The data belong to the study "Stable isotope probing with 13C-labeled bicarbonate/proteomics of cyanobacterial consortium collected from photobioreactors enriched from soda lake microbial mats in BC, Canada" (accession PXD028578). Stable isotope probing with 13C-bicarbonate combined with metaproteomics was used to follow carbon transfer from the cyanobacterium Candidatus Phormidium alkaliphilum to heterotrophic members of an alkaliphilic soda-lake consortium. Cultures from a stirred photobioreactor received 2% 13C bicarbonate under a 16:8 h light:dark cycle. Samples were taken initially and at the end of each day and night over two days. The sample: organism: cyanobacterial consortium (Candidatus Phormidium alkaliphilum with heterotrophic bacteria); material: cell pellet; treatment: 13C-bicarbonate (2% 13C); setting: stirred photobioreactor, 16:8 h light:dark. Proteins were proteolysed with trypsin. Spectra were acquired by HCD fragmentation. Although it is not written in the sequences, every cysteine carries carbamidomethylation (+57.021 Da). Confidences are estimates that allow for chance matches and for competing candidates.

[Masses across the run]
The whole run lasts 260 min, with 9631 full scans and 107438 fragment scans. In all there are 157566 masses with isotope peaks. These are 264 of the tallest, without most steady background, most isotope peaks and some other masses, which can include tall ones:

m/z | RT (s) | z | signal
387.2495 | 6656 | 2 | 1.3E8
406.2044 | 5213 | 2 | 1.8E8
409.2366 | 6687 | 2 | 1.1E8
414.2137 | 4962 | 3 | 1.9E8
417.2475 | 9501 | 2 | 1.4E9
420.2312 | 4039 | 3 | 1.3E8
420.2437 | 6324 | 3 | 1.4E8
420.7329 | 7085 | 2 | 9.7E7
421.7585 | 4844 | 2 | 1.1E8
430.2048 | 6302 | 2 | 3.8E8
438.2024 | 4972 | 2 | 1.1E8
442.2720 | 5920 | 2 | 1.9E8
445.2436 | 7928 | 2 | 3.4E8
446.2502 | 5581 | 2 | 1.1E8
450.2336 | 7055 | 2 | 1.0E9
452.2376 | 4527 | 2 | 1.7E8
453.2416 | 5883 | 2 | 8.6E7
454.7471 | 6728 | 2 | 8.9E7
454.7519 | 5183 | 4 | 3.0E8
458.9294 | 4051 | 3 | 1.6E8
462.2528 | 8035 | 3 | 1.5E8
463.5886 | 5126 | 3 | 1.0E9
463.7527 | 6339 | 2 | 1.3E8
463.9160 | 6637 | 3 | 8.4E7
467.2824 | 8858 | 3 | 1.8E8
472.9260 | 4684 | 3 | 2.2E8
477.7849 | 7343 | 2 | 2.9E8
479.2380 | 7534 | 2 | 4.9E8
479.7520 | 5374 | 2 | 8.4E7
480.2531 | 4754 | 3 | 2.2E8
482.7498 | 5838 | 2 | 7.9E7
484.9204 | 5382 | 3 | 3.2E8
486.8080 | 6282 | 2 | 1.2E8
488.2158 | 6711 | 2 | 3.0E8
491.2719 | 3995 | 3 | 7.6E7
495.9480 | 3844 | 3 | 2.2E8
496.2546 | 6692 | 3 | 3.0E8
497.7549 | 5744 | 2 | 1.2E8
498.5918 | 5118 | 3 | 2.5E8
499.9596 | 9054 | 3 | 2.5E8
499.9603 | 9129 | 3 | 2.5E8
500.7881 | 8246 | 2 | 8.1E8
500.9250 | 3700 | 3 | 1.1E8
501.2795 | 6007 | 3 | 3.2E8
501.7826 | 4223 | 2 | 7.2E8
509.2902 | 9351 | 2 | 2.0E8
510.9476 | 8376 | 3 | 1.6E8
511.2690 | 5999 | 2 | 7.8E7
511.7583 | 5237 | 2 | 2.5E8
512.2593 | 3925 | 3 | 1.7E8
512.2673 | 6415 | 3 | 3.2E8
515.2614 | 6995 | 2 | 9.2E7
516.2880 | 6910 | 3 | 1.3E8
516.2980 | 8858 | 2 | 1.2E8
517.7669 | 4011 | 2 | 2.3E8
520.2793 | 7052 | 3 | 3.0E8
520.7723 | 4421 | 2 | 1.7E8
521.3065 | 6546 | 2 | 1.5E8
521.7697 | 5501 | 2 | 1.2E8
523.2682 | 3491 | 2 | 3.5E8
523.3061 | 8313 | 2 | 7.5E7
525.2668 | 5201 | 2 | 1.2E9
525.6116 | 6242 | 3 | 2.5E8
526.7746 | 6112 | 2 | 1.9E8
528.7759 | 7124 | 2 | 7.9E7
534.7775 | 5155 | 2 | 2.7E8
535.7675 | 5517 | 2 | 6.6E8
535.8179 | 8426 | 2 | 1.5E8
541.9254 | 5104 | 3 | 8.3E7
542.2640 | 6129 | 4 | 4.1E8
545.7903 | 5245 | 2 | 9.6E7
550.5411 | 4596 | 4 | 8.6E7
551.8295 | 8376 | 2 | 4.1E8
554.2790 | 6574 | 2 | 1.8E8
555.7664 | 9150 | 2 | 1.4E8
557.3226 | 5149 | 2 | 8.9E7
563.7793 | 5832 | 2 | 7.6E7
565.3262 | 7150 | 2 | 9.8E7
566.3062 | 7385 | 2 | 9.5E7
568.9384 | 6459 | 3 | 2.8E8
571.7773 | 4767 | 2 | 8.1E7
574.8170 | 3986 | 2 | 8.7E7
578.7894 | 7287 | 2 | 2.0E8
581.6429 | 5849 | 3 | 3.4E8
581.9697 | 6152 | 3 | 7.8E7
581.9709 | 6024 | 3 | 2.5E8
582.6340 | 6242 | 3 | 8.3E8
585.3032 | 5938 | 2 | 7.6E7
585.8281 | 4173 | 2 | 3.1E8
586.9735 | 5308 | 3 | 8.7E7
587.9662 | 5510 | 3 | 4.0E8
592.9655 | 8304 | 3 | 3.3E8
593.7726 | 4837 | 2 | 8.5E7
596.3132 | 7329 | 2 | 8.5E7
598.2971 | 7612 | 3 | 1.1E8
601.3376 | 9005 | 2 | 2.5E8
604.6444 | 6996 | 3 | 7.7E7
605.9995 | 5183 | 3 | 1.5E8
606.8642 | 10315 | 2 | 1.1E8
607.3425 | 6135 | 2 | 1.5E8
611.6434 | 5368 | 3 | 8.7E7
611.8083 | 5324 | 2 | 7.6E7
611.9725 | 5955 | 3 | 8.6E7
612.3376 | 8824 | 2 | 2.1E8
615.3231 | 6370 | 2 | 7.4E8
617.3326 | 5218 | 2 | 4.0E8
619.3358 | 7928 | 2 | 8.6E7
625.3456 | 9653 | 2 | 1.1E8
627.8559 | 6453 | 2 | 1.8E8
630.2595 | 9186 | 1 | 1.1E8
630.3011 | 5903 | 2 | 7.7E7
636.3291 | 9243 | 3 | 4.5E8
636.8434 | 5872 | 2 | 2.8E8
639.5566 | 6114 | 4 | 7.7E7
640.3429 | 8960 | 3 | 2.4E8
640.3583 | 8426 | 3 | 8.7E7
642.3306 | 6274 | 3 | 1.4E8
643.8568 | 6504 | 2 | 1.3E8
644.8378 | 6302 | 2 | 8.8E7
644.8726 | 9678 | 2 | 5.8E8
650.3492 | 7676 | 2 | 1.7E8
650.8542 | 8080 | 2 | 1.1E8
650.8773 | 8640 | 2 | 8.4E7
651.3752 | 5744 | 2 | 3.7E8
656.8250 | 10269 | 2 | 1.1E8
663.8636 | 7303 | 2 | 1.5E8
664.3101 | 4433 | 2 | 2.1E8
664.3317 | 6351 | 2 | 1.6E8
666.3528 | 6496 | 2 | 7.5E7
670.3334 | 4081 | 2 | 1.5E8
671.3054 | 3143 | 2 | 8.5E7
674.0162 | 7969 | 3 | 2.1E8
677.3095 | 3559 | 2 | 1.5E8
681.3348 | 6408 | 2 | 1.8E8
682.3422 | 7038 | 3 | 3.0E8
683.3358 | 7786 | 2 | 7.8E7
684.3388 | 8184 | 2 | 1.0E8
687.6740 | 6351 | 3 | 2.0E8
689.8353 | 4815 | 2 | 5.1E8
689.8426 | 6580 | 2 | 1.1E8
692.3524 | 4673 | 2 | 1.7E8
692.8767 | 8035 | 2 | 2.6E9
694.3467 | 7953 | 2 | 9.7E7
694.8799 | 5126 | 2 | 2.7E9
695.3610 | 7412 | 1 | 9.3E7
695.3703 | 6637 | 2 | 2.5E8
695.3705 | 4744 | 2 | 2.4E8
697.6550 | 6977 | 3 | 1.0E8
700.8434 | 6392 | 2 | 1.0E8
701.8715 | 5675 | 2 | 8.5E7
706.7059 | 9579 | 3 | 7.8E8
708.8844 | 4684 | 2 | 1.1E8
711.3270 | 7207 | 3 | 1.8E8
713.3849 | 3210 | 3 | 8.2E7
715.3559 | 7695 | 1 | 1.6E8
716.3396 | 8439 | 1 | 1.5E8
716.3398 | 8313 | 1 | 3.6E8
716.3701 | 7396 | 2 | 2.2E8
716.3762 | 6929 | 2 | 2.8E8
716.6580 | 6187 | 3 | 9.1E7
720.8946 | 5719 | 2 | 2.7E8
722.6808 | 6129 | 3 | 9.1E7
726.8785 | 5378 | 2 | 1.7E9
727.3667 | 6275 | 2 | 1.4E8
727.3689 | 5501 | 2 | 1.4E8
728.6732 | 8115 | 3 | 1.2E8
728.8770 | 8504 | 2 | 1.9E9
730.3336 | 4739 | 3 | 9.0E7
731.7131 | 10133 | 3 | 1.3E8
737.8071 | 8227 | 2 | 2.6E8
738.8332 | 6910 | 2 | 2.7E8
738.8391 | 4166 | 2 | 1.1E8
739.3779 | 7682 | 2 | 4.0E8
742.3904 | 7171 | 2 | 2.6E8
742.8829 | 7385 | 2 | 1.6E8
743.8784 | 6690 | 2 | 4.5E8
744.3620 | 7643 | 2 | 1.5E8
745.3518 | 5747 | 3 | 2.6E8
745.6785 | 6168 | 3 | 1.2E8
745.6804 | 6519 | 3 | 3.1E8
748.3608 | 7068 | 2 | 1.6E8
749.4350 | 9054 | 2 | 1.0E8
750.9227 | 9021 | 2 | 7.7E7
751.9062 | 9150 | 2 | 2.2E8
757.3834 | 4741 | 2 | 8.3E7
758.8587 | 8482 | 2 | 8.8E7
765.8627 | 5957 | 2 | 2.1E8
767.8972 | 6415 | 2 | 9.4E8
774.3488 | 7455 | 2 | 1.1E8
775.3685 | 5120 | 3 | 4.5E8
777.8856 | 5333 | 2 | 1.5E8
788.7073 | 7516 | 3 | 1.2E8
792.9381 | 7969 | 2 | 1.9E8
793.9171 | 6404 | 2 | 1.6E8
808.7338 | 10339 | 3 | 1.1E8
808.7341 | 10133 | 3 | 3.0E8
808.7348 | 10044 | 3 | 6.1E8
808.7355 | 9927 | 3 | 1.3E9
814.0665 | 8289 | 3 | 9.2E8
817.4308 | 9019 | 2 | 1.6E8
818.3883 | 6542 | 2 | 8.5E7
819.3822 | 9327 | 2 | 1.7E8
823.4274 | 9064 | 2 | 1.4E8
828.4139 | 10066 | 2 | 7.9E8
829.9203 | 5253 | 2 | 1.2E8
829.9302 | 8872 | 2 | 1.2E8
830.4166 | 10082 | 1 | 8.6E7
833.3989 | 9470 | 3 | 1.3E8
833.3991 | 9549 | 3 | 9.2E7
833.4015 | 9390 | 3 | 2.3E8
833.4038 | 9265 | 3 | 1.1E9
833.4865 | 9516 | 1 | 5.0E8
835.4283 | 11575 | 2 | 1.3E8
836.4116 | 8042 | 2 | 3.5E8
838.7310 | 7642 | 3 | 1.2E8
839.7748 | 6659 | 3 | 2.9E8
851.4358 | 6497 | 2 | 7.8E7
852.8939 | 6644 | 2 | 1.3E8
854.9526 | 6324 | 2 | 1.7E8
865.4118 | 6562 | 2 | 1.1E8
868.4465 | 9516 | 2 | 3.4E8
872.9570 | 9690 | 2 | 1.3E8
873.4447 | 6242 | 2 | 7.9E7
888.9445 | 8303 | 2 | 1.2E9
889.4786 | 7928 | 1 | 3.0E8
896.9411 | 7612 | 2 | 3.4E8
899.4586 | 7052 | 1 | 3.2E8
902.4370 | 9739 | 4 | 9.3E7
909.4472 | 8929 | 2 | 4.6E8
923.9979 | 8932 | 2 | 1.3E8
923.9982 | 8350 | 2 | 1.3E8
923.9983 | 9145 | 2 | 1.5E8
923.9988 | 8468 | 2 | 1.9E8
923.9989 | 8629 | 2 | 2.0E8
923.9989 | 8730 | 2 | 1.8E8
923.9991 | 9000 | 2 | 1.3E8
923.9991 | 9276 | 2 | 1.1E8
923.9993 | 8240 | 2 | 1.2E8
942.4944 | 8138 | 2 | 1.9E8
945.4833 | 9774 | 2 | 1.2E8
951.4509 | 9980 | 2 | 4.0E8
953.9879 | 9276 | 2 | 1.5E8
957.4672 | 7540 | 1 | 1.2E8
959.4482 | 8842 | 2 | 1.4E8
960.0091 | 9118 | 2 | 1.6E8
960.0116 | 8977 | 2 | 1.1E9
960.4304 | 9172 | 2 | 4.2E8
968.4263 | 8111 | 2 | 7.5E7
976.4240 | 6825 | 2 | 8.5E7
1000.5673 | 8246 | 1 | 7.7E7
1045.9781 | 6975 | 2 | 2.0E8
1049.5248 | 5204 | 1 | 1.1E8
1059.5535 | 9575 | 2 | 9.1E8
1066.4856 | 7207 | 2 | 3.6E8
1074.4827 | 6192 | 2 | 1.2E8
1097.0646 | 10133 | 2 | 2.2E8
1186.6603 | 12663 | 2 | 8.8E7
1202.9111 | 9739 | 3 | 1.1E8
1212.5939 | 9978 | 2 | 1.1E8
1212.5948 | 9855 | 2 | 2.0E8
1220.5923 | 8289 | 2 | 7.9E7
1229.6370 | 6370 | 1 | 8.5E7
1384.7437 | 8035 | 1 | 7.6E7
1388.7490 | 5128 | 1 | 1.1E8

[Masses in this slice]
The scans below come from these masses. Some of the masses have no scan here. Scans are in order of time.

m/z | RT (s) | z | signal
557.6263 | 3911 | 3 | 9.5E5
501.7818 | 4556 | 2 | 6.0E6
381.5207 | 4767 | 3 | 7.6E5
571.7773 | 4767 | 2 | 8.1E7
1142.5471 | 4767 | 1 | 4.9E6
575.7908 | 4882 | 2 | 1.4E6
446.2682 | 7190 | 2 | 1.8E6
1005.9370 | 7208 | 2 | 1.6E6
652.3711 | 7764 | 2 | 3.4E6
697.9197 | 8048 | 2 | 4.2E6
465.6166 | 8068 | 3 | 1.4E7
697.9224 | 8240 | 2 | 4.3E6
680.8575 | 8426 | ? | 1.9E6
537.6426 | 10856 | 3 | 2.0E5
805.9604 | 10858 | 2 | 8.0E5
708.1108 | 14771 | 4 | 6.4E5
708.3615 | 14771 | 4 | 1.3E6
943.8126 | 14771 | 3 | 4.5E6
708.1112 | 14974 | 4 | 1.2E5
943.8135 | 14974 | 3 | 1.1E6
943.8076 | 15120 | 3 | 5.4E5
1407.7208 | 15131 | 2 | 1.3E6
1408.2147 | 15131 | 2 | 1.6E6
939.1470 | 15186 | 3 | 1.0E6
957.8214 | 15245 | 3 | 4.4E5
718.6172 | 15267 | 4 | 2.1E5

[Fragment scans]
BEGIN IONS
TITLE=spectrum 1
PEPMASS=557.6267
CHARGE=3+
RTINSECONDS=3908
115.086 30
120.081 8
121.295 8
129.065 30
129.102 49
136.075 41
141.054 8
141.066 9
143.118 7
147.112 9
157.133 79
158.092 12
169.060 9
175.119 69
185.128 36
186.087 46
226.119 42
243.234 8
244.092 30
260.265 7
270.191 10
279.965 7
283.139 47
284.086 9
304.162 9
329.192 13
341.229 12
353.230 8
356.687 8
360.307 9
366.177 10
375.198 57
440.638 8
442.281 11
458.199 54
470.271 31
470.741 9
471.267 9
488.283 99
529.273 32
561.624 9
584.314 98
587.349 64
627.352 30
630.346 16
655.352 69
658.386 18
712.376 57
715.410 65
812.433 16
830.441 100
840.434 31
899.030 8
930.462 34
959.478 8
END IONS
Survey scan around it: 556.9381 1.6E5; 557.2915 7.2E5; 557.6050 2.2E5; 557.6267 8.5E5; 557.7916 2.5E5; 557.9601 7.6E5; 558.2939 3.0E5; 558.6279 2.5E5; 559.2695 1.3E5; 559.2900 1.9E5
Assigned peaks:
int(AG)	129.065
int(IA-CO)	157.133
y1-NH3	158.092
y1	175.119
int(IA)	185.128
int(NA)	186.087
int(EN)	244.092
b2	270.191
y2	304.162
b3	341.229
b7²⁺	356.687
y3	375.198
b4	470.271
y9-H2O²⁺	470.741
y4	488.283
b5	584.314
y5	587.349
a6	627.352
b6	655.352
y6	658.386
b7	712.376
y7	715.410
y8-H2O	812.433
y8	830.441
b8	840.434
Match: RIAENAGQN[Deamidated]GAVIAER with an M+1 precursor
Estimated probability: 0.90

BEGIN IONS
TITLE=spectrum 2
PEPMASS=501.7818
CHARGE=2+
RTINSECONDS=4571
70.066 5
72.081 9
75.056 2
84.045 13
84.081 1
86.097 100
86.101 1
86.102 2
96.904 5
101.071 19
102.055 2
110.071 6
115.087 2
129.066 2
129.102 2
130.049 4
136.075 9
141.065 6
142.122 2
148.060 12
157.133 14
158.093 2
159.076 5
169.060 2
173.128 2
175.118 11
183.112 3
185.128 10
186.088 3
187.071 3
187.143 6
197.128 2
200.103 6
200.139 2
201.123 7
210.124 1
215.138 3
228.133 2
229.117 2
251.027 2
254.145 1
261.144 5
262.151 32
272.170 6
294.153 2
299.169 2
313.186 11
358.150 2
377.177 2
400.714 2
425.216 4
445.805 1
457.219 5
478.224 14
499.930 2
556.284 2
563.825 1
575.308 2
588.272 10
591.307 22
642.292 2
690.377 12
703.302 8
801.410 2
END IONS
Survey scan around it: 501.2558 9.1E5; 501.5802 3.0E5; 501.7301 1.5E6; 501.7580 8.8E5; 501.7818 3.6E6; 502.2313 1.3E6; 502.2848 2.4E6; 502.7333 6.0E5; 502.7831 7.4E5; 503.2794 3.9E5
Assigned peaks:
immonium V	72.081
immonium Q-NH3	84.045
immonium L/I	86.097
immonium Q	101.071
a2	157.133
y1-NH3	158.093
y1	175.118
b2	185.128
int(LT-CO)	187.143
int(LT-H2O)	197.128
int(AQ)	200.103
int(QV-CO)	200.139
int(LT)	215.138
int(QV)	228.133
y2	262.151
int(AQV)	299.169
b3	313.186
y3	377.177
y7-H2O²⁺	400.714
y4	478.224
y5	591.307
y6	690.377
y7-NH3	801.410
Match: IAQVLTDSR
Estimated probability: 0.99

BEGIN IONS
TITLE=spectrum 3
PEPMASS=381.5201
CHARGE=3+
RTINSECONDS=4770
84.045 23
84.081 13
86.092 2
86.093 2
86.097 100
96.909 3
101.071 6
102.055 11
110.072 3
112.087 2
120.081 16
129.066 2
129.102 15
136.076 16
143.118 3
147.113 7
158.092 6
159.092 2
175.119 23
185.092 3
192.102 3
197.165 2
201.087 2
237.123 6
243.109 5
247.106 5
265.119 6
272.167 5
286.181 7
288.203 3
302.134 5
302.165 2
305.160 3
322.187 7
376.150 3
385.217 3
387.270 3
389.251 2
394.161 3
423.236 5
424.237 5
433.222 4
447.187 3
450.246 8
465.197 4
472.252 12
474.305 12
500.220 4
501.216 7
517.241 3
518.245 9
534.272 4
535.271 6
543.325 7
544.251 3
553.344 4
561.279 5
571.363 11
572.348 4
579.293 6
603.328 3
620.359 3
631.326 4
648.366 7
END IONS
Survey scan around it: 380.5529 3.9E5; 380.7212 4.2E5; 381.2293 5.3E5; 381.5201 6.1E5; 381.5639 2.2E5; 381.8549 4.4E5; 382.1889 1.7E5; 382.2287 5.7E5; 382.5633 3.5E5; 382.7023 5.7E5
Assigned peaks:
immonium E-H2O	84.045
immonium Q	101.071
immonium E	102.055
immonium R-NH3	112.087
immonium F	120.081
immonium Y	136.076
y1-NH3	158.092
y1	175.119
a2	237.123
b2-H2O	247.106
b2	265.119
int(TEA)	302.134
y2-NH3	305.160
y2	322.187
b3-H2O	376.150
b3	394.161
y3-NH3	433.222
b4-H2O	447.187
y3	450.246
b4	465.197
y4-H2O	561.279
y4	579.293
Match: YTEAVEQFR
Estimated probability: 0.99

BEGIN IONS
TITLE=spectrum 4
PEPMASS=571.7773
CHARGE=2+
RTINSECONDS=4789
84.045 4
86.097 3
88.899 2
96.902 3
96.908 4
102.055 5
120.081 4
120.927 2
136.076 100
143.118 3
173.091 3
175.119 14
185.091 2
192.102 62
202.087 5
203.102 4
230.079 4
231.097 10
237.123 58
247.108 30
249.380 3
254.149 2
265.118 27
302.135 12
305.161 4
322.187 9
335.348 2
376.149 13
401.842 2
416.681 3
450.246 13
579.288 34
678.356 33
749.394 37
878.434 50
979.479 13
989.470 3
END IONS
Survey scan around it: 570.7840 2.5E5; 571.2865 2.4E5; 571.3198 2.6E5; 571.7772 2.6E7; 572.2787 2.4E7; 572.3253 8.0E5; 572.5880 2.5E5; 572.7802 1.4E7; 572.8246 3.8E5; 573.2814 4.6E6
The same neutral mass as scan 3, in a different charge state and at about the same time. Shared peaks include that scan's b2, y1, y2, y3 and y4.
Assigned peaks:
immonium E-H2O	84.045
immonium E	102.055
immonium F	120.081
immonium Y	136.076
y1	175.119
int(TE-CO)	203.102
int(TE)	231.097
a2	237.123
b2-H2O	247.108
b2	265.118
int(TEA)	302.135
y2-NH3	305.161
y2	322.187
b3-H2O	376.149
y3	450.246
y4	579.288
y5	678.356
y6	749.394
y7	878.434
y8	979.479
Match: YTEAVEQFR
Estimated probability: 0.99

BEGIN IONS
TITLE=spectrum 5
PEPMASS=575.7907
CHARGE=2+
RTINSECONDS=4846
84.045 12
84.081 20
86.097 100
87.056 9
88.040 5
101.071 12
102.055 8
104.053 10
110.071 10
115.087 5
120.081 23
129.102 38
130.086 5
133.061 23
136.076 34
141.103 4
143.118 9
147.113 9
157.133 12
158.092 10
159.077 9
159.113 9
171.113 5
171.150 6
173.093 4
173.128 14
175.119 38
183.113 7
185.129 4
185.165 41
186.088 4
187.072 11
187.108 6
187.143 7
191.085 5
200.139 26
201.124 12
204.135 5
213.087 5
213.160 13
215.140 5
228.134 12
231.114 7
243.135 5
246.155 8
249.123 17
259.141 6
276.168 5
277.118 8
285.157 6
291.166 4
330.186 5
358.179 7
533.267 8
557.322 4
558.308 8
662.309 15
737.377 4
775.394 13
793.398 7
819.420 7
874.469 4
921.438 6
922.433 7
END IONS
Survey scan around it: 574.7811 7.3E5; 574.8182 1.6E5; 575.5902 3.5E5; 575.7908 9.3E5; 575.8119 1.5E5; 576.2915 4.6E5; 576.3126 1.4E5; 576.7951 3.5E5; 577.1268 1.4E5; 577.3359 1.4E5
Assigned peaks:
immonium E-H2O	84.045
immonium K-NH3	84.081
immonium L/I	86.097
immonium N	87.056
immonium Q	101.071
a1	102.055
immonium F	120.081
y1-H2O	129.102
y1-NH3	130.086
y1	147.113
y2-NH3	187.108
y2	204.135
a2	249.123
b2	277.118
y3	291.166
b3-H2O	358.179
y5	533.267
y6	662.309
y7	775.394
y8	874.469
Match: EFVLENQSGK
Estimated probability: 0.95

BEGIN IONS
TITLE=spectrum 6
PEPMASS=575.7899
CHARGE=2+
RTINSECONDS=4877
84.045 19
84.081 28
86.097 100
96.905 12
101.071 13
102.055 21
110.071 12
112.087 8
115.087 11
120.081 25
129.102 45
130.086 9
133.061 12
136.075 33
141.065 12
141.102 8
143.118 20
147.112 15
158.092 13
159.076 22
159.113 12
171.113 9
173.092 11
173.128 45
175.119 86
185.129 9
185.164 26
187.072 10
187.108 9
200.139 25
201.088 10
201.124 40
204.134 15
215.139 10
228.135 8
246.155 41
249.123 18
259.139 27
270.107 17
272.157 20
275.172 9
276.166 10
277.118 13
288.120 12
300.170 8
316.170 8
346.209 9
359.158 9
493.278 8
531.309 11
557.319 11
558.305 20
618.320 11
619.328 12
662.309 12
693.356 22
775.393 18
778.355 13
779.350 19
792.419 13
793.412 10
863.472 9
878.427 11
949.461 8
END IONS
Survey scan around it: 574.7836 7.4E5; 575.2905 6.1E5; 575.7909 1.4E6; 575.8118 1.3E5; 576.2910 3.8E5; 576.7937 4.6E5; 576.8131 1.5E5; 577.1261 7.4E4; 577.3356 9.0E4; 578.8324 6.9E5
Same precursor as scan 5. Shared peaks include scan 5's b2, y1, y2, y6 and y7.
Assigned peaks:
immonium E-H2O	84.045
immonium K-NH3	84.081
immonium L/I	86.097
immonium Q	101.071
a1	102.055
immonium F	120.081
y1-H2O	129.102
y1-NH3	130.086
y1	147.112
y2-NH3	187.108
y2	204.134
a2	249.123
b2	277.118
y6	662.309
y7	775.393
Match: EFVLENQSGK
Estimated probability: 0.90

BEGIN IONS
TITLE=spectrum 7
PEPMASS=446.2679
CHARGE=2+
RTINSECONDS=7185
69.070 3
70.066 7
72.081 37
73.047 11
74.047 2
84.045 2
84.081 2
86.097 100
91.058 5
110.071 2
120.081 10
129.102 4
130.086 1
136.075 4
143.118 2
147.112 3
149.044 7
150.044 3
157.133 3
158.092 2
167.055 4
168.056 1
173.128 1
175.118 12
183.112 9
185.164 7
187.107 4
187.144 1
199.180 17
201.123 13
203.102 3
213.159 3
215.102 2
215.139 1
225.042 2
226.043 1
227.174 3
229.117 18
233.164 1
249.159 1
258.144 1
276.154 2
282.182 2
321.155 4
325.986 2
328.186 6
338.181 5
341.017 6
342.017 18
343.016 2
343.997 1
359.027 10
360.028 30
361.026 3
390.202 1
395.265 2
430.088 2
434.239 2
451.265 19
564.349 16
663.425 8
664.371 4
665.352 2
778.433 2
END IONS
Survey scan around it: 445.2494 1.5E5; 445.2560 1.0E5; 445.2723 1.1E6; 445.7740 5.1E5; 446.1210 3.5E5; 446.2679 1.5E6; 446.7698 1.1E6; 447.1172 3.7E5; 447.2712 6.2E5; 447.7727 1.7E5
Assigned peaks:
immonium V	72.081
immonium E-H2O	84.045
immonium L/I	86.097
immonium Y	136.075
y1-NH3	158.092
y1	175.118
int(VL-CO)	185.164
int(LL-CO)	199.180
a2	201.123
int(VL)	213.159
int(LL)	227.174
b2	229.117
y2-NH3	321.155
b3	328.186
y2	338.181
y3-NH3	434.239
y3	451.265
y4	564.349
Match: EVVLLYR
Estimated probability: 0.99

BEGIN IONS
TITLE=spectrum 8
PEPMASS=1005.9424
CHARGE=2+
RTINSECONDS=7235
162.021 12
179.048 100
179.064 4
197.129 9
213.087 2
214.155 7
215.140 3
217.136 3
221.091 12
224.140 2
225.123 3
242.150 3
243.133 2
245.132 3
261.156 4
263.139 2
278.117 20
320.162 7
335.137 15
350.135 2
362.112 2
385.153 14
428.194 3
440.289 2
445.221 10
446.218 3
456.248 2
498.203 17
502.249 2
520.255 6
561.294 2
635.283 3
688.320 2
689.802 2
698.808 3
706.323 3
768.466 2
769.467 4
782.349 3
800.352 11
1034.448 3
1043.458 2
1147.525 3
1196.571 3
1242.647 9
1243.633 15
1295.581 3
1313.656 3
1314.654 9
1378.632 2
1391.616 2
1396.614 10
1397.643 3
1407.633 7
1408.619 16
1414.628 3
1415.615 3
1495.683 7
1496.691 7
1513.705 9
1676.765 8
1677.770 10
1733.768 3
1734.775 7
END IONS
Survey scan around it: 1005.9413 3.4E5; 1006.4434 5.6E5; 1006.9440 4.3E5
Assigned peaks:
y1	179.048
a2	215.140
int(YG)	221.091
b2-H2O	225.123
b2	243.133
int(VY)	263.139
y2	278.117
int(VYG)	320.162
y3	335.137
y4	498.203
b12-H2O²⁺	698.808
b6-H2O	782.349
b6	800.352
b12-H2O	1396.614
b12	1414.628
b13-H2O	1495.683
b13-H2O 13C	1496.691
b13	1513.705
b14	1676.765
b14 13C	1677.770
b15	1733.768
b15 13C	1734.775
Match: ELEYQHPETGETVYGVC
Estimated probability: 0.90

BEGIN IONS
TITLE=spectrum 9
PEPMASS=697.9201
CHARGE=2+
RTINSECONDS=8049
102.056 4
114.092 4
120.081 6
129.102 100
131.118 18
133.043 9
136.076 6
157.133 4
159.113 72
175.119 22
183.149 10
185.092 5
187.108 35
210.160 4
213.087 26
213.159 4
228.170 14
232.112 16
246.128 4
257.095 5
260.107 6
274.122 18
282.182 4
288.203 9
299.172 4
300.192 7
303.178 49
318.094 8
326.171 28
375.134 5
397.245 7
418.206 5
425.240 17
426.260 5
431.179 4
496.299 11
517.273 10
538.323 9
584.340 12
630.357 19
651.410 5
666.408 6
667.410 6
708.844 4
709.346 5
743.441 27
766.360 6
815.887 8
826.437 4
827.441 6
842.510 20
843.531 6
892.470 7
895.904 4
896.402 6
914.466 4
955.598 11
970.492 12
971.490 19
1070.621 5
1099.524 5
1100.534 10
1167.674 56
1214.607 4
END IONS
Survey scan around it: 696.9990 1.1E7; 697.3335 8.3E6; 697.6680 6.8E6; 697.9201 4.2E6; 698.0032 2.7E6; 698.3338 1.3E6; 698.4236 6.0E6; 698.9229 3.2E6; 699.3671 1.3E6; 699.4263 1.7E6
Assigned peaks:
y1	175.119
b2-H2O	210.160
b2	228.170
y2	303.178
int(PDI)	326.171
y3	418.206
int(VPDI)	425.240
y4	517.273
b10-NH3²⁺	538.323
y10²⁺	584.340
y5	630.357
int(PDIVIL)	651.410
y6	743.441
y7	842.510
y8	955.598
y9	1070.621
y10	1167.674
Match: KVPDIVILVDQR
Estimated probability: 0.99

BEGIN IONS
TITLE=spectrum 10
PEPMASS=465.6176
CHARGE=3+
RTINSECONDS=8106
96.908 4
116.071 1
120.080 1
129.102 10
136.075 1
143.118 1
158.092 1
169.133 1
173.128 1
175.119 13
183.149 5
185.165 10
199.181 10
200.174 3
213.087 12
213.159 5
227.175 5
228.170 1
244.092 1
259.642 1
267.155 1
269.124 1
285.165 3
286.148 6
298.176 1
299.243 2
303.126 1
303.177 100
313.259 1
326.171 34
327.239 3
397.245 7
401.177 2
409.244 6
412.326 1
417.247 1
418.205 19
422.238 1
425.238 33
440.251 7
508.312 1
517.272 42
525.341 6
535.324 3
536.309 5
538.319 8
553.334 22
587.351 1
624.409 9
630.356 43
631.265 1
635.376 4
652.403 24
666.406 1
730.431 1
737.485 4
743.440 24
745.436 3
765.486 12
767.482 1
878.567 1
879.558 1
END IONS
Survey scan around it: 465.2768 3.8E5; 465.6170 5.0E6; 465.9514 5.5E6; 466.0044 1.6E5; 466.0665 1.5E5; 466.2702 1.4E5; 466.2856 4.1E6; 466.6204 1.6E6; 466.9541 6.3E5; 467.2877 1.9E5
Same neutral mass as scan 9, at another charge. The peaks in common include that scan's b2, y1, y2, y3, y4, y5 and y6.
Assigned peaks:
y1-NH3	158.092
y1	175.119
int(IV-CO)	185.165
int(IL-CO)	199.181
a2	200.174
int(PD)	213.087
int(IV)	213.159
int(IL)	227.175
b2	228.170
int(DQ)	244.092
y2-H2O	285.165
y2-NH3	286.148
y2	303.177
int(PDI)	326.171
y3-NH3	401.177
y3	418.205
b4-H2O	422.238
int(VPDI)	425.238
b4	440.251
y4	517.272
a5	525.341
b5-H2O	535.324
b5-NH3	536.309
b10-NH3²⁺	538.319
b5	553.334
a6	624.409
y5	630.356
b6-NH3	635.376
b6	652.403
y6	743.440
b7	765.486
b8	878.567
Match: KVPDIVILVDQR
Estimated probability: 0.99

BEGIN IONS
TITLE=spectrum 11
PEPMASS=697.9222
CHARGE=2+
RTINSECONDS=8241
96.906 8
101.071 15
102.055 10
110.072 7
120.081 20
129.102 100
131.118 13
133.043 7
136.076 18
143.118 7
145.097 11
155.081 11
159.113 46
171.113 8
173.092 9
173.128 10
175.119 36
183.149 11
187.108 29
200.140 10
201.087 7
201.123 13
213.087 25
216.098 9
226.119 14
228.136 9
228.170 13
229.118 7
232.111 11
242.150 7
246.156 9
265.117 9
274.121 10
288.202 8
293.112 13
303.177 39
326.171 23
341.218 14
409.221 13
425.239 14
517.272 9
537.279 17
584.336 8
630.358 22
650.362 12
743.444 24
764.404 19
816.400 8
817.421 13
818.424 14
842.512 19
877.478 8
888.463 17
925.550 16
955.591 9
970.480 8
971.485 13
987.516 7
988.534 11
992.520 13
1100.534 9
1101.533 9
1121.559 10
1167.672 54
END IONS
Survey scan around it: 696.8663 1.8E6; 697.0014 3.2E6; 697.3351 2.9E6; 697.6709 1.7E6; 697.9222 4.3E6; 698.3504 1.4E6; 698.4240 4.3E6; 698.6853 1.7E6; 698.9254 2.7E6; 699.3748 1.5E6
The same neutral mass as scan 10, in a different charge state, but 2 min later. Recurring here: scan 10's b2, y1, y2, y4, y5 and y6.
Assigned peaks:
immonium Q	101.071
y1	175.119
b2	228.170
y2	303.177
int(PDI)	326.171
int(VPDI)	425.239
y4	517.272
y10²⁺	584.336
y5	630.358
y6	743.444
y7	842.512
y8	955.591
y10	1167.672
Match: KVPDIVILVDQR
Estimated probability: 0.99

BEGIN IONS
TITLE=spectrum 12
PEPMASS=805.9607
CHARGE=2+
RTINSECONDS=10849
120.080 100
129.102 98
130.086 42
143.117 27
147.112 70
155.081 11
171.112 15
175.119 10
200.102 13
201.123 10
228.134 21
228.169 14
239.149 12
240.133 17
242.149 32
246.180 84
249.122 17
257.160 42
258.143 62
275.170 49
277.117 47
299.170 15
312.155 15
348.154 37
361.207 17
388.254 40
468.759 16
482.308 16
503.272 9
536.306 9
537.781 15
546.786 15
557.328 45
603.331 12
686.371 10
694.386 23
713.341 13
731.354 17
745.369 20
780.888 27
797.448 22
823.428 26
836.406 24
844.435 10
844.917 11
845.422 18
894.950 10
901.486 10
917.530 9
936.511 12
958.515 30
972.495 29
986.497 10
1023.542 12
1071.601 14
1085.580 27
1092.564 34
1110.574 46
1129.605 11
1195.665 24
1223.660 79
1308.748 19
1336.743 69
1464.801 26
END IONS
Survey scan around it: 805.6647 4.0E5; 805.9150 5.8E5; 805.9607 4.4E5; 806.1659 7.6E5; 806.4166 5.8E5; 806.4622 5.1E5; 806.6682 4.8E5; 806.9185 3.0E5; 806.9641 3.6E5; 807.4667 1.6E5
Assigned peaks:
y1-H2O	129.102
y1-NH3	130.086
y1	147.112
int(IS)	201.123
int(IQ)	242.149
y2-H2O	257.160
y2-NH3	258.143
y2	275.170
y3	388.254
b8²⁺	468.759
b4	482.308
b9-H2O²⁺	503.272
b10-H2O²⁺	546.786
b11-H2O²⁺	603.331
b6	694.386
parent-NH3²⁺	797.448
b7	823.428
y8	917.530
b8	936.511
b9	1023.542
b10-H2O	1092.564
b10	1110.574
y10	1129.605
a11	1195.665
b11	1223.660
a12	1308.748
b12	1336.743
b13	1464.801
Match: [Acetyl]-VAIRPDEISSIIQK
Estimated probability: 0.99

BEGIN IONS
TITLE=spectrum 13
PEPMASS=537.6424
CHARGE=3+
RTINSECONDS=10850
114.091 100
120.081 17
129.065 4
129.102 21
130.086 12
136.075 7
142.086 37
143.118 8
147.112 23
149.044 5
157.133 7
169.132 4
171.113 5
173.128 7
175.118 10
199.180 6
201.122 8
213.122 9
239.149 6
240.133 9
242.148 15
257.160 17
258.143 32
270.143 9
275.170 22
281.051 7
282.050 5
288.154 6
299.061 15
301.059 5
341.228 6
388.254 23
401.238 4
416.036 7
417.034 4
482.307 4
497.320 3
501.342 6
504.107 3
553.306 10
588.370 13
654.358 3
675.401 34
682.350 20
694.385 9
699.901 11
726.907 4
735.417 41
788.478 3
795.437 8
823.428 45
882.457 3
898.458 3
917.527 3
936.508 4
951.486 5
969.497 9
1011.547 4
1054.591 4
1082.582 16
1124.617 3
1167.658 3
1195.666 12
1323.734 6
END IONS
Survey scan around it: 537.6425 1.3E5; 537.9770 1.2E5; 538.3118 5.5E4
Same neutral mass as scan 12, at another charge and at about the same time. Shared peaks include that scan's b4, b6, b7, b8, y1, y2, y3 and y8.
Assigned peaks:
a1	114.091
y1-H2O	129.102
y1-NH3	130.086
b1	142.086
y1	147.112
int(IS-CO)	173.128
int(IS)	201.122
b2	213.122
int(IQ)	242.148
y2-H2O	257.160
y2-NH3	258.143
int(ISS-H2O)	270.143
y2	275.170
int(ISS)	288.154
int(AIR)	341.228
y3	388.254
int(ISSI)	401.238
b4	482.307
y4	501.342
y5	588.370
y6	675.401
b6	694.385
y12²⁺	699.901
y13-NH3²⁺	726.907
y13²⁺	735.417
y7	788.478
a7	795.437
b7	823.428
y8	917.527
b8	936.508
Match: [Acetyl]-VAIRPDEISSIIQK
Estimated probability: 0.99

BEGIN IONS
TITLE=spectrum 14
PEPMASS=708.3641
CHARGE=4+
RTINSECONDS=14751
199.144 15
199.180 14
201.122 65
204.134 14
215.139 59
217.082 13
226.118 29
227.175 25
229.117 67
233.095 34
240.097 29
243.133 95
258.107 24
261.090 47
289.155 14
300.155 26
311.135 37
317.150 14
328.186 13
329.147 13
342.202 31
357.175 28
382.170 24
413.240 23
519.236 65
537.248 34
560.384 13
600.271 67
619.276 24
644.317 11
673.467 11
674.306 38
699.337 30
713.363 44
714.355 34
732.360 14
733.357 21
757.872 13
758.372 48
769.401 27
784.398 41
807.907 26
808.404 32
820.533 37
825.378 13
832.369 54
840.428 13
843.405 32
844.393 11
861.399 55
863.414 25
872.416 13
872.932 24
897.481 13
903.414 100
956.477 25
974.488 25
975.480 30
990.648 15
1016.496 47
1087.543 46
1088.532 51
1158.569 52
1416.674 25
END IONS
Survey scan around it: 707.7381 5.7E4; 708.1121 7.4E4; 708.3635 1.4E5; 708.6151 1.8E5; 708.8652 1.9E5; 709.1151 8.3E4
Assigned peaks:
int(VV)	199.144
int(II-CO)	199.180
int(EV-CO)	201.122
y2	204.134
int(TL)	215.139
int(ES)	217.082
int(II)	227.175
int(EV)	229.117
a2	233.095
int(LE)	243.133
b2	261.090
int(GLE)	300.155
int(EVV)	328.186
y5-NH3²⁺	329.147
int(IEV)	342.202
int(LGLE)	413.240
y4-H2O	519.236
y4	537.248
b6	619.276
y12²⁺	644.317
y5	674.306
b7-H2O	714.355
b7	732.360
y14²⁺	758.372
y15²⁺	807.907
y15²⁺ 13C	808.404
y7	832.369
y16-CH4SO²⁺	840.428
b8-H2O	843.405
b8	861.399
y16-H2O²⁺	863.414
y16²⁺	872.416
y8	903.414
b9-H2O	956.477
b9	974.488
y9	1016.496
y10	1087.543
y11	1158.569
y13	1416.674
Match: MESTLGLEIIEVVEQ[Deamidated]AAIASAHWM[Oxidation]GK
Estimated probability: 0.50
Competing matches: MESTLGLEIIEVVEQAAIASAHWM[Oxidation]GK with an M+1 precursor (prob. 0.40)
The extra dalton could be deamidation or an isotope peak.

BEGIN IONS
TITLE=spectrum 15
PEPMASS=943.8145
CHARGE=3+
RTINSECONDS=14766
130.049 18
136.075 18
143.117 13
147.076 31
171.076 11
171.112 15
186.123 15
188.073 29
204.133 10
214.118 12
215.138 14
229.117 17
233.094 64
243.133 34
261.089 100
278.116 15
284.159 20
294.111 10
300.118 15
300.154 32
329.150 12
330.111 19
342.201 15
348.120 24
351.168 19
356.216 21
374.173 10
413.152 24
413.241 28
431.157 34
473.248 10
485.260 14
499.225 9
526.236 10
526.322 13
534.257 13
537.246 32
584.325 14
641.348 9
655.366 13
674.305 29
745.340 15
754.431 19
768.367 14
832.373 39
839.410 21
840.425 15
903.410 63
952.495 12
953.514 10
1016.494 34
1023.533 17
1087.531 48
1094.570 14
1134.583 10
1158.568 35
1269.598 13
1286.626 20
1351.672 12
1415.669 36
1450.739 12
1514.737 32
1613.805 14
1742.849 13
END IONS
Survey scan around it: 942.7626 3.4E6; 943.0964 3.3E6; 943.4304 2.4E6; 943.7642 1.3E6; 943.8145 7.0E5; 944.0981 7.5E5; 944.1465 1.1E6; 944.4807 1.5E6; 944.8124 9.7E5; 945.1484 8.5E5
Assigned peaks:
int(LG-CO)	143.117
int(LG)	171.112
y2-H2O	186.123
y2	204.133
int(TL)	215.138
int(EV)	229.117
a2	233.094
int(LE)	243.133
b2	261.089
int(GLE)	300.154
b3-H2O	330.111
int(IEV)	342.201
b3	348.120
y3	351.168
int(LEI)	356.216
b4-H2O	431.157
y4-CH4SO	473.248
int(EIIE)	485.260
y4	537.246
y5	674.305
y6	745.340
y7	832.373
y8-CH4SO	839.410
y8	903.410
y9-CH4SO	952.495
y9	1016.494
y10-CH4SO	1023.533
y10	1087.531
y11-CH4SO	1094.570
y21²⁺	1134.583
y11	1158.568
y12-NH3	1269.598
y12	1286.626
y13-CH4SO	1351.672
y13	1415.669
y14-CH4SO	1450.739
y14	1514.737
y15	1613.805
y16	1742.849
Match: MESTLGLEIIEVVEQAAIASAHWM[Oxidation]GK
Estimated probability: 0.99

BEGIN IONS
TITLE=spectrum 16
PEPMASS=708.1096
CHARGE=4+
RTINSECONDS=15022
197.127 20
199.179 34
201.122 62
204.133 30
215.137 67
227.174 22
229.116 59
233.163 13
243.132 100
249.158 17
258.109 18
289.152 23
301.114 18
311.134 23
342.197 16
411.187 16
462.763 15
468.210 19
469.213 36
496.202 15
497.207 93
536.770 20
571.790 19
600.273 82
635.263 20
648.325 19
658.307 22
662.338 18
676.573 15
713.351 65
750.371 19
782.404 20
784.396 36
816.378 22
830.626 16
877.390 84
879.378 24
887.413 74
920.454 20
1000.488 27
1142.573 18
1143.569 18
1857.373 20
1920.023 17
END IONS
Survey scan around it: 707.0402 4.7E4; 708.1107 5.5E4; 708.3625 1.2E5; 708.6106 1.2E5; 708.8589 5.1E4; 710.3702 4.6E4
Assigned peaks:
y2	204.133
int(IEV)	342.197
y11²⁺	571.790
b6	635.263
y5	658.307
y7	816.378
b8	877.390
y8	887.413
y17²⁺	920.454
y9	1000.488
y11	1142.573
y11 13C	1143.569
Match: M[Oxidation]ESTLGLEIIEVVEQAAIASAHWMGK
Estimated probability: 0.90

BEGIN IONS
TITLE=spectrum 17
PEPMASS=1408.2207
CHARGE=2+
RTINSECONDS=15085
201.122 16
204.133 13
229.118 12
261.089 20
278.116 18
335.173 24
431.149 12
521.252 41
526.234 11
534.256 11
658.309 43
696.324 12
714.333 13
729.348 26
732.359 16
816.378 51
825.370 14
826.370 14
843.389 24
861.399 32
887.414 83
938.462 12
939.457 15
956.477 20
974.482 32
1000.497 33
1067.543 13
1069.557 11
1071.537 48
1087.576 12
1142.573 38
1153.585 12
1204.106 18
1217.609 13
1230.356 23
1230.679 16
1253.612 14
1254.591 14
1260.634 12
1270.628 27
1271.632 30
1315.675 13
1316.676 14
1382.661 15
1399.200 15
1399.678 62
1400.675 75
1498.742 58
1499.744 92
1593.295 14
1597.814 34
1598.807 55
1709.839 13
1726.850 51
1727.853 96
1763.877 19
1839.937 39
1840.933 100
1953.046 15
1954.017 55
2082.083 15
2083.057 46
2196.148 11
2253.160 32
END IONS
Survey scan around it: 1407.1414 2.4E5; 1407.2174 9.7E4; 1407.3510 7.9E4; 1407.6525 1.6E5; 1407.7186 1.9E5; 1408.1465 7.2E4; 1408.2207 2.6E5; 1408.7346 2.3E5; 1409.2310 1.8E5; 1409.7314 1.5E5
Assigned peaks:
int(EV-CO)	201.122
y2	204.133
int(EV)	229.118
b2	261.089
y3	335.173
y4	521.252
y5	658.309
y6	729.348
b7	732.359
y7	816.378
b8-H2O	843.389
b8	861.399
y8	887.414
b9-H2O	956.477
b9	974.482
y9	1000.497
b10-H2O	1069.557
y10	1071.537
b10	1087.576
y11	1142.573
y12-NH3	1253.612
y12	1270.628
y12 13C	1271.632
b12	1315.675
b12 13C	1316.676
y13	1399.678
y13 13C	1400.675
y14	1498.742
y14 13C	1499.744
y15	1597.814
y15 13C	1598.807
y16-NH3	1709.839
y16	1726.850
y16 13C	1727.853
y17	1839.937
y17 13C	1840.933
Match: MESTLGLEIIEVVEQAAIASAHWMGK with an M+2 precursor
Estimated probability: 0.99

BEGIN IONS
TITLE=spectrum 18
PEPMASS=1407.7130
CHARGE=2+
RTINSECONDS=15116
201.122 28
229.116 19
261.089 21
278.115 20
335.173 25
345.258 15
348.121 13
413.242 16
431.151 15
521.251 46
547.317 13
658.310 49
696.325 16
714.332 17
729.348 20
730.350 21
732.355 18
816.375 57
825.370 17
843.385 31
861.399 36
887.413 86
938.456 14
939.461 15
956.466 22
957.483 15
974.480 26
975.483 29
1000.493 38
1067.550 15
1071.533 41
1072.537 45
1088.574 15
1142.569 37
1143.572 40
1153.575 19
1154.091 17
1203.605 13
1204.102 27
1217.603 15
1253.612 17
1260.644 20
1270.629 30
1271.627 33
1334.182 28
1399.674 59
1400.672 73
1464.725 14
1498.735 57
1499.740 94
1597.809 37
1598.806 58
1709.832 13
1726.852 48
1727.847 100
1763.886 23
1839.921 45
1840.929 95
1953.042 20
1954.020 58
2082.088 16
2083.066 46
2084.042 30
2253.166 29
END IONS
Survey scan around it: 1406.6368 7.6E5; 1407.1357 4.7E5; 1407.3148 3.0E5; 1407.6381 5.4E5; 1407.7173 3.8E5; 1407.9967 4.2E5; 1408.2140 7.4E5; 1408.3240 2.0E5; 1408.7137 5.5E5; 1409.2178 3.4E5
Assigned peaks:
int(EV-CO)	201.122
int(EV)	229.116
b2	261.089
y3	335.173
b3	348.121
y4	521.251
y5	658.310
y6	729.348
y6 13C	730.350
b7	732.355
y7	816.375
b8-H2O	843.385
b8	861.399
y8	887.413
b9-H2O	956.466
b9	974.480
b9 13C	975.483
y9	1000.493
y10	1071.533
y10 13C	1072.537
y11	1142.569
y11 13C	1143.572
y12-NH3	1253.612
y12	1270.629
y12 13C	1271.627
y13	1399.674
y13 13C	1400.672
y14	1498.735
y14 13C	1499.740
y15	1597.809
y15 13C	1598.806
y16-NH3	1709.832
y16	1726.852
y16 13C	1727.847
y17	1839.921
y17 13C	1840.929
Match: MESTLGLEIIEVVEQAAIASAHWMGK with an M+1 precursor
Estimated probability: 0.80
Competing matches: another sequence or form (prob. 0.20)

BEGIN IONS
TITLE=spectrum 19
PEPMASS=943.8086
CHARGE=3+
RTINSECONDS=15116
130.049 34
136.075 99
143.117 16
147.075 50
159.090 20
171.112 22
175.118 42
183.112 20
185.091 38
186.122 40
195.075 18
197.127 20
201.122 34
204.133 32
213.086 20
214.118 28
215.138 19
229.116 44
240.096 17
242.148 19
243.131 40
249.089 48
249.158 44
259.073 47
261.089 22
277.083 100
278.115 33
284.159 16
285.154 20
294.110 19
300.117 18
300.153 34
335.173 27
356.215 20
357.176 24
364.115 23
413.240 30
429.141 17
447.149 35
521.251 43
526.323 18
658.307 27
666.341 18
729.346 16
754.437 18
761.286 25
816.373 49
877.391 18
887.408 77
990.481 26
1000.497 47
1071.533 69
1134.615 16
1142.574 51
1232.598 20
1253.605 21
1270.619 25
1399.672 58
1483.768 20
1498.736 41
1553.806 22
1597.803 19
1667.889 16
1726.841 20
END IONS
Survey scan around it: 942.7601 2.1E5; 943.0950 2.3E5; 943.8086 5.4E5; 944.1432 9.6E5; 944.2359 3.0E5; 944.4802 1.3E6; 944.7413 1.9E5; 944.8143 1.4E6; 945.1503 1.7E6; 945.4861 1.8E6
The same neutral mass as scan 16, at another charge, but 2 min later. The peaks in common include that scan's b8, y2, y5, y7, y8, y9 and y11.
Assigned peaks:
int(LG-CO)	143.117
immonium W	159.090
int(LG)	171.112
y2-H2O	186.122
int(TL-H2O)	197.127
int(EV-CO)	201.122
y2	204.133
b2-CH4SO	213.086
int(TL)	215.138
int(EV)	229.116
int(LE)	243.131
a2	249.089
b2-H2O	259.073
b2	277.083
b3-CH4SO	300.117
int(GLE)	300.153
y3	335.173
int(LEI)	356.215
int(VEQ)	357.176
b3	364.115
int(LGLE)	413.240
b4-H2O	447.149
y4	521.251
y5	658.307
y6	729.346
y7	816.373
b8	877.391
y8	887.408
b9	990.481
y9	1000.497
y10	1071.533
y11	1142.574
b11	1232.598
y12-NH3	1253.605
y12	1270.619
y13	1399.672
y14	1498.736
y15	1597.803
y16	1726.841
Match: M[Oxidation]ESTLGLEIIEVVEQAAIASAHWMGK
Estimated probability: 0.99

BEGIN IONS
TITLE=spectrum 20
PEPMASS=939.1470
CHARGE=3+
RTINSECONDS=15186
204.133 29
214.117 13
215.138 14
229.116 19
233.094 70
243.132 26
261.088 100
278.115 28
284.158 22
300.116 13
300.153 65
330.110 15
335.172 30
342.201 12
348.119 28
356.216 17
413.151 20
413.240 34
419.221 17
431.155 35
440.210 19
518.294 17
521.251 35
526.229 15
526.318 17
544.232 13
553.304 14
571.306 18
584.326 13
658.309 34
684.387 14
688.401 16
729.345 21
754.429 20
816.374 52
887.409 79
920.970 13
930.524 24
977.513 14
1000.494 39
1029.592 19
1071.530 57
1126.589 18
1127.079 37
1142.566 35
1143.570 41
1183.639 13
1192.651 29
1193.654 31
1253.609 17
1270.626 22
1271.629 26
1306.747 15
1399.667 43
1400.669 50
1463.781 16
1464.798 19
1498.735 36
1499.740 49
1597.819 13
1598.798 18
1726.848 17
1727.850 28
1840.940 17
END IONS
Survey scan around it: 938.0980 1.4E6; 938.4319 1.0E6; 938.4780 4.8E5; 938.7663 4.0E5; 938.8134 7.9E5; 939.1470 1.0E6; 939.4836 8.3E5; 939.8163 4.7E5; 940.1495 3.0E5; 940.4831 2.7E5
Assigned peaks:
y2	204.133
int(TL)	215.138
int(EV)	229.116
a2	233.094
int(LE)	243.132
b2	261.088
int(GLE)	300.153
b3-H2O	330.110
y3	335.172
int(IEV)	342.201
b3	348.119
int(LEI)	356.216
b4-H2O	431.155
y4	521.251
y5	658.309
y6	729.345
y7	816.374
y8	887.409
y9	1000.494
y10	1071.530
y21²⁺	1126.589
y11	1142.566
y11 13C	1143.570
y12-NH3	1253.609
y12	1270.626
y12 13C	1271.629
y13	1399.667
y13 13C	1400.669
y14	1498.735
y14 13C	1499.740
y16	1726.848
y16 13C	1727.850
Match: MESTLGLEIIEVVEQAAIASAHWMGK with an M+2 precursor
Estimated probability: 0.99

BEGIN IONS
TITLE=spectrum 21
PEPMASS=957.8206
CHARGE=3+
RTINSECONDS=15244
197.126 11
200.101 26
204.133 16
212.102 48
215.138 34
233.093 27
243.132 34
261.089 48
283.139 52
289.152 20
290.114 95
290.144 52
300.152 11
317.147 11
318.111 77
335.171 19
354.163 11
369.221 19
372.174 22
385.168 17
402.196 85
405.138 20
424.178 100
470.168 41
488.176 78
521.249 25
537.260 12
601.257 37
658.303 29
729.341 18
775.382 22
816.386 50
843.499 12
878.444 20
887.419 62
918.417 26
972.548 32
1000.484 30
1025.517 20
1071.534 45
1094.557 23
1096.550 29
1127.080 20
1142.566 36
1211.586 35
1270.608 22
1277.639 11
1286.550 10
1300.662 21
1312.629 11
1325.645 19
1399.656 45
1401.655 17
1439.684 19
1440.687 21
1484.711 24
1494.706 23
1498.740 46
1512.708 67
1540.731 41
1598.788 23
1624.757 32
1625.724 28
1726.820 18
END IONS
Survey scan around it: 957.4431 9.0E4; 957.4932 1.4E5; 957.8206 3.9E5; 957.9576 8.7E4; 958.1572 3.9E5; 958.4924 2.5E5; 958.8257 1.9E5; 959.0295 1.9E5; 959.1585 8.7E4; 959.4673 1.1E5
Against scan 16, the neutral mass is about 42.03 Da heavier. Shared peaks include scan 16's y2, y5, y7, y8, y9 and y11.
Assigned peaks:
y2	204.133
int(GLE)	300.152
y3	335.171
y4	521.249
y5	658.303
y6	729.341
y7	816.386
y8	887.419
y9	1000.484
y10	1071.534
y11	1142.566
y12	1270.608
b24-H2O²⁺	1325.645
y13	1399.656
y14	1498.740
y16	1726.820
Match: [Acetyl]-M[Oxidation]ESTLGLEIIEVVEQAAIASAHWMGK
Estimated probability: 0.90

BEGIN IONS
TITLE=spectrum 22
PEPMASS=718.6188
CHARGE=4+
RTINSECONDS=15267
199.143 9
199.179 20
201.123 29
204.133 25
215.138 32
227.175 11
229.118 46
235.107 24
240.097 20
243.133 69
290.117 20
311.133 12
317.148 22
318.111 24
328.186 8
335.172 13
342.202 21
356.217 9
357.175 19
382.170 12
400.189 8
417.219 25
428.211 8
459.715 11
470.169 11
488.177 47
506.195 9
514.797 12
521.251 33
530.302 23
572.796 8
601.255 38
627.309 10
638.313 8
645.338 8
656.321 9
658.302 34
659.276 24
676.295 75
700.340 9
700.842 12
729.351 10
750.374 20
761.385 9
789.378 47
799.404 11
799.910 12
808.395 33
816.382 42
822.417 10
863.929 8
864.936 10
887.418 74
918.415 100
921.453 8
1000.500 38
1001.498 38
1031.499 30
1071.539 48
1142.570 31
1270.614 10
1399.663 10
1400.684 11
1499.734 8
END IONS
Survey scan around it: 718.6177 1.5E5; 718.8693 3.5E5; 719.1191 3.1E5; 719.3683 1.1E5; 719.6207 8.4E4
Same neutral mass as scan 21, at another charge and at about the same time. Shared peaks include that scan's y6, y7, y8, y9, y10, y11, y12 and y13.
Assigned peaks:
y2	204.133
int(EVV)	328.186
y3	335.172
int(IEV)	342.202
int(LEI)	356.217
int(VEQ)	357.175
y7-NH3²⁺	400.189
int(VEQA)	428.211
y4	521.251
y12-NH3²⁺	627.309
y5	658.302
b6-H2O	659.276
y13²⁺	700.340
y13²⁺ 13C	700.842
y6	729.351
y15²⁺	799.404
y15²⁺ 13C	799.910
y7	816.382
y16²⁺	863.929
y8	887.418
y9	1000.500
y9 13C	1001.498
y10	1071.539
y11	1142.570
y12	1270.614
y13	1399.663
Match: [Acetyl]-M[Oxidation]ESTLGLEIIEVVEQAAIASAHWMGK
Estimated probability: 0.90

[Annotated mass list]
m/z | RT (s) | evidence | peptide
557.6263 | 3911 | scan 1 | RIAENAGQN[Deamidated]GAVIAER with an M+1 precursor
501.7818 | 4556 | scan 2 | IAQVLTDSR
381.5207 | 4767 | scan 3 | YTEAVEQFR
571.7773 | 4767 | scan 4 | YTEAVEQFR
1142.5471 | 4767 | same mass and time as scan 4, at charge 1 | YTEAVEQFR
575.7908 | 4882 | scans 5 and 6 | EFVLENQSGK
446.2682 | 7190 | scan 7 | EVVLLYR
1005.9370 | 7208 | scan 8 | ELEYQHPETGETVYGVC
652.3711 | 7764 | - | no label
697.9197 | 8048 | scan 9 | KVPDIVILVDQR
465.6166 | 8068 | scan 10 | KVPDIVILVDQR
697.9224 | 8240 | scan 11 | KVPDIVILVDQR
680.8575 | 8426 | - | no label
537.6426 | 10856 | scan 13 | [Acetyl]-VAIRPDEISSIIQK
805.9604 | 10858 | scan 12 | [Acetyl]-VAIRPDEISSIIQK
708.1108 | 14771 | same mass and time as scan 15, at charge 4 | MESTLGLEIIEVVEQAAIASAHWM[Oxidation]GK
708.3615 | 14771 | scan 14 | MESTLGLEIIEVVEQ[Deamidated]AAIASAHWM[Oxidation]GK (uncertain)
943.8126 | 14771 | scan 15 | MESTLGLEIIEVVEQAAIASAHWM[Oxidation]GK
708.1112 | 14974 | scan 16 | M[Oxidation]ESTLGLEIIEVVEQAAIASAHWMGK
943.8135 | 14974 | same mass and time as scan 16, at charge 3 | M[Oxidation]ESTLGLEIIEVVEQAAIASAHWMGK
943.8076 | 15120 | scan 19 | M[Oxidation]ESTLGLEIIEVVEQAAIASAHWMGK
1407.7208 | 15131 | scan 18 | MESTLGLEIIEVVEQAAIASAHWMGK with an M+1 precursor (uncertain)
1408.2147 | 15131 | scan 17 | MESTLGLEIIEVVEQAAIASAHWMGK with an M+2 precursor
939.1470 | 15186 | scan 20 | MESTLGLEIIEVVEQAAIASAHWMGK with an M+2 precursor
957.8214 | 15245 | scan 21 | [Acetyl]-M[Oxidation]ESTLGLEIIEVVEQAAIASAHWMGK
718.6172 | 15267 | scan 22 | [Acetyl]-M[Oxidation]ESTLGLEIIEVVEQAAIASAHWMGK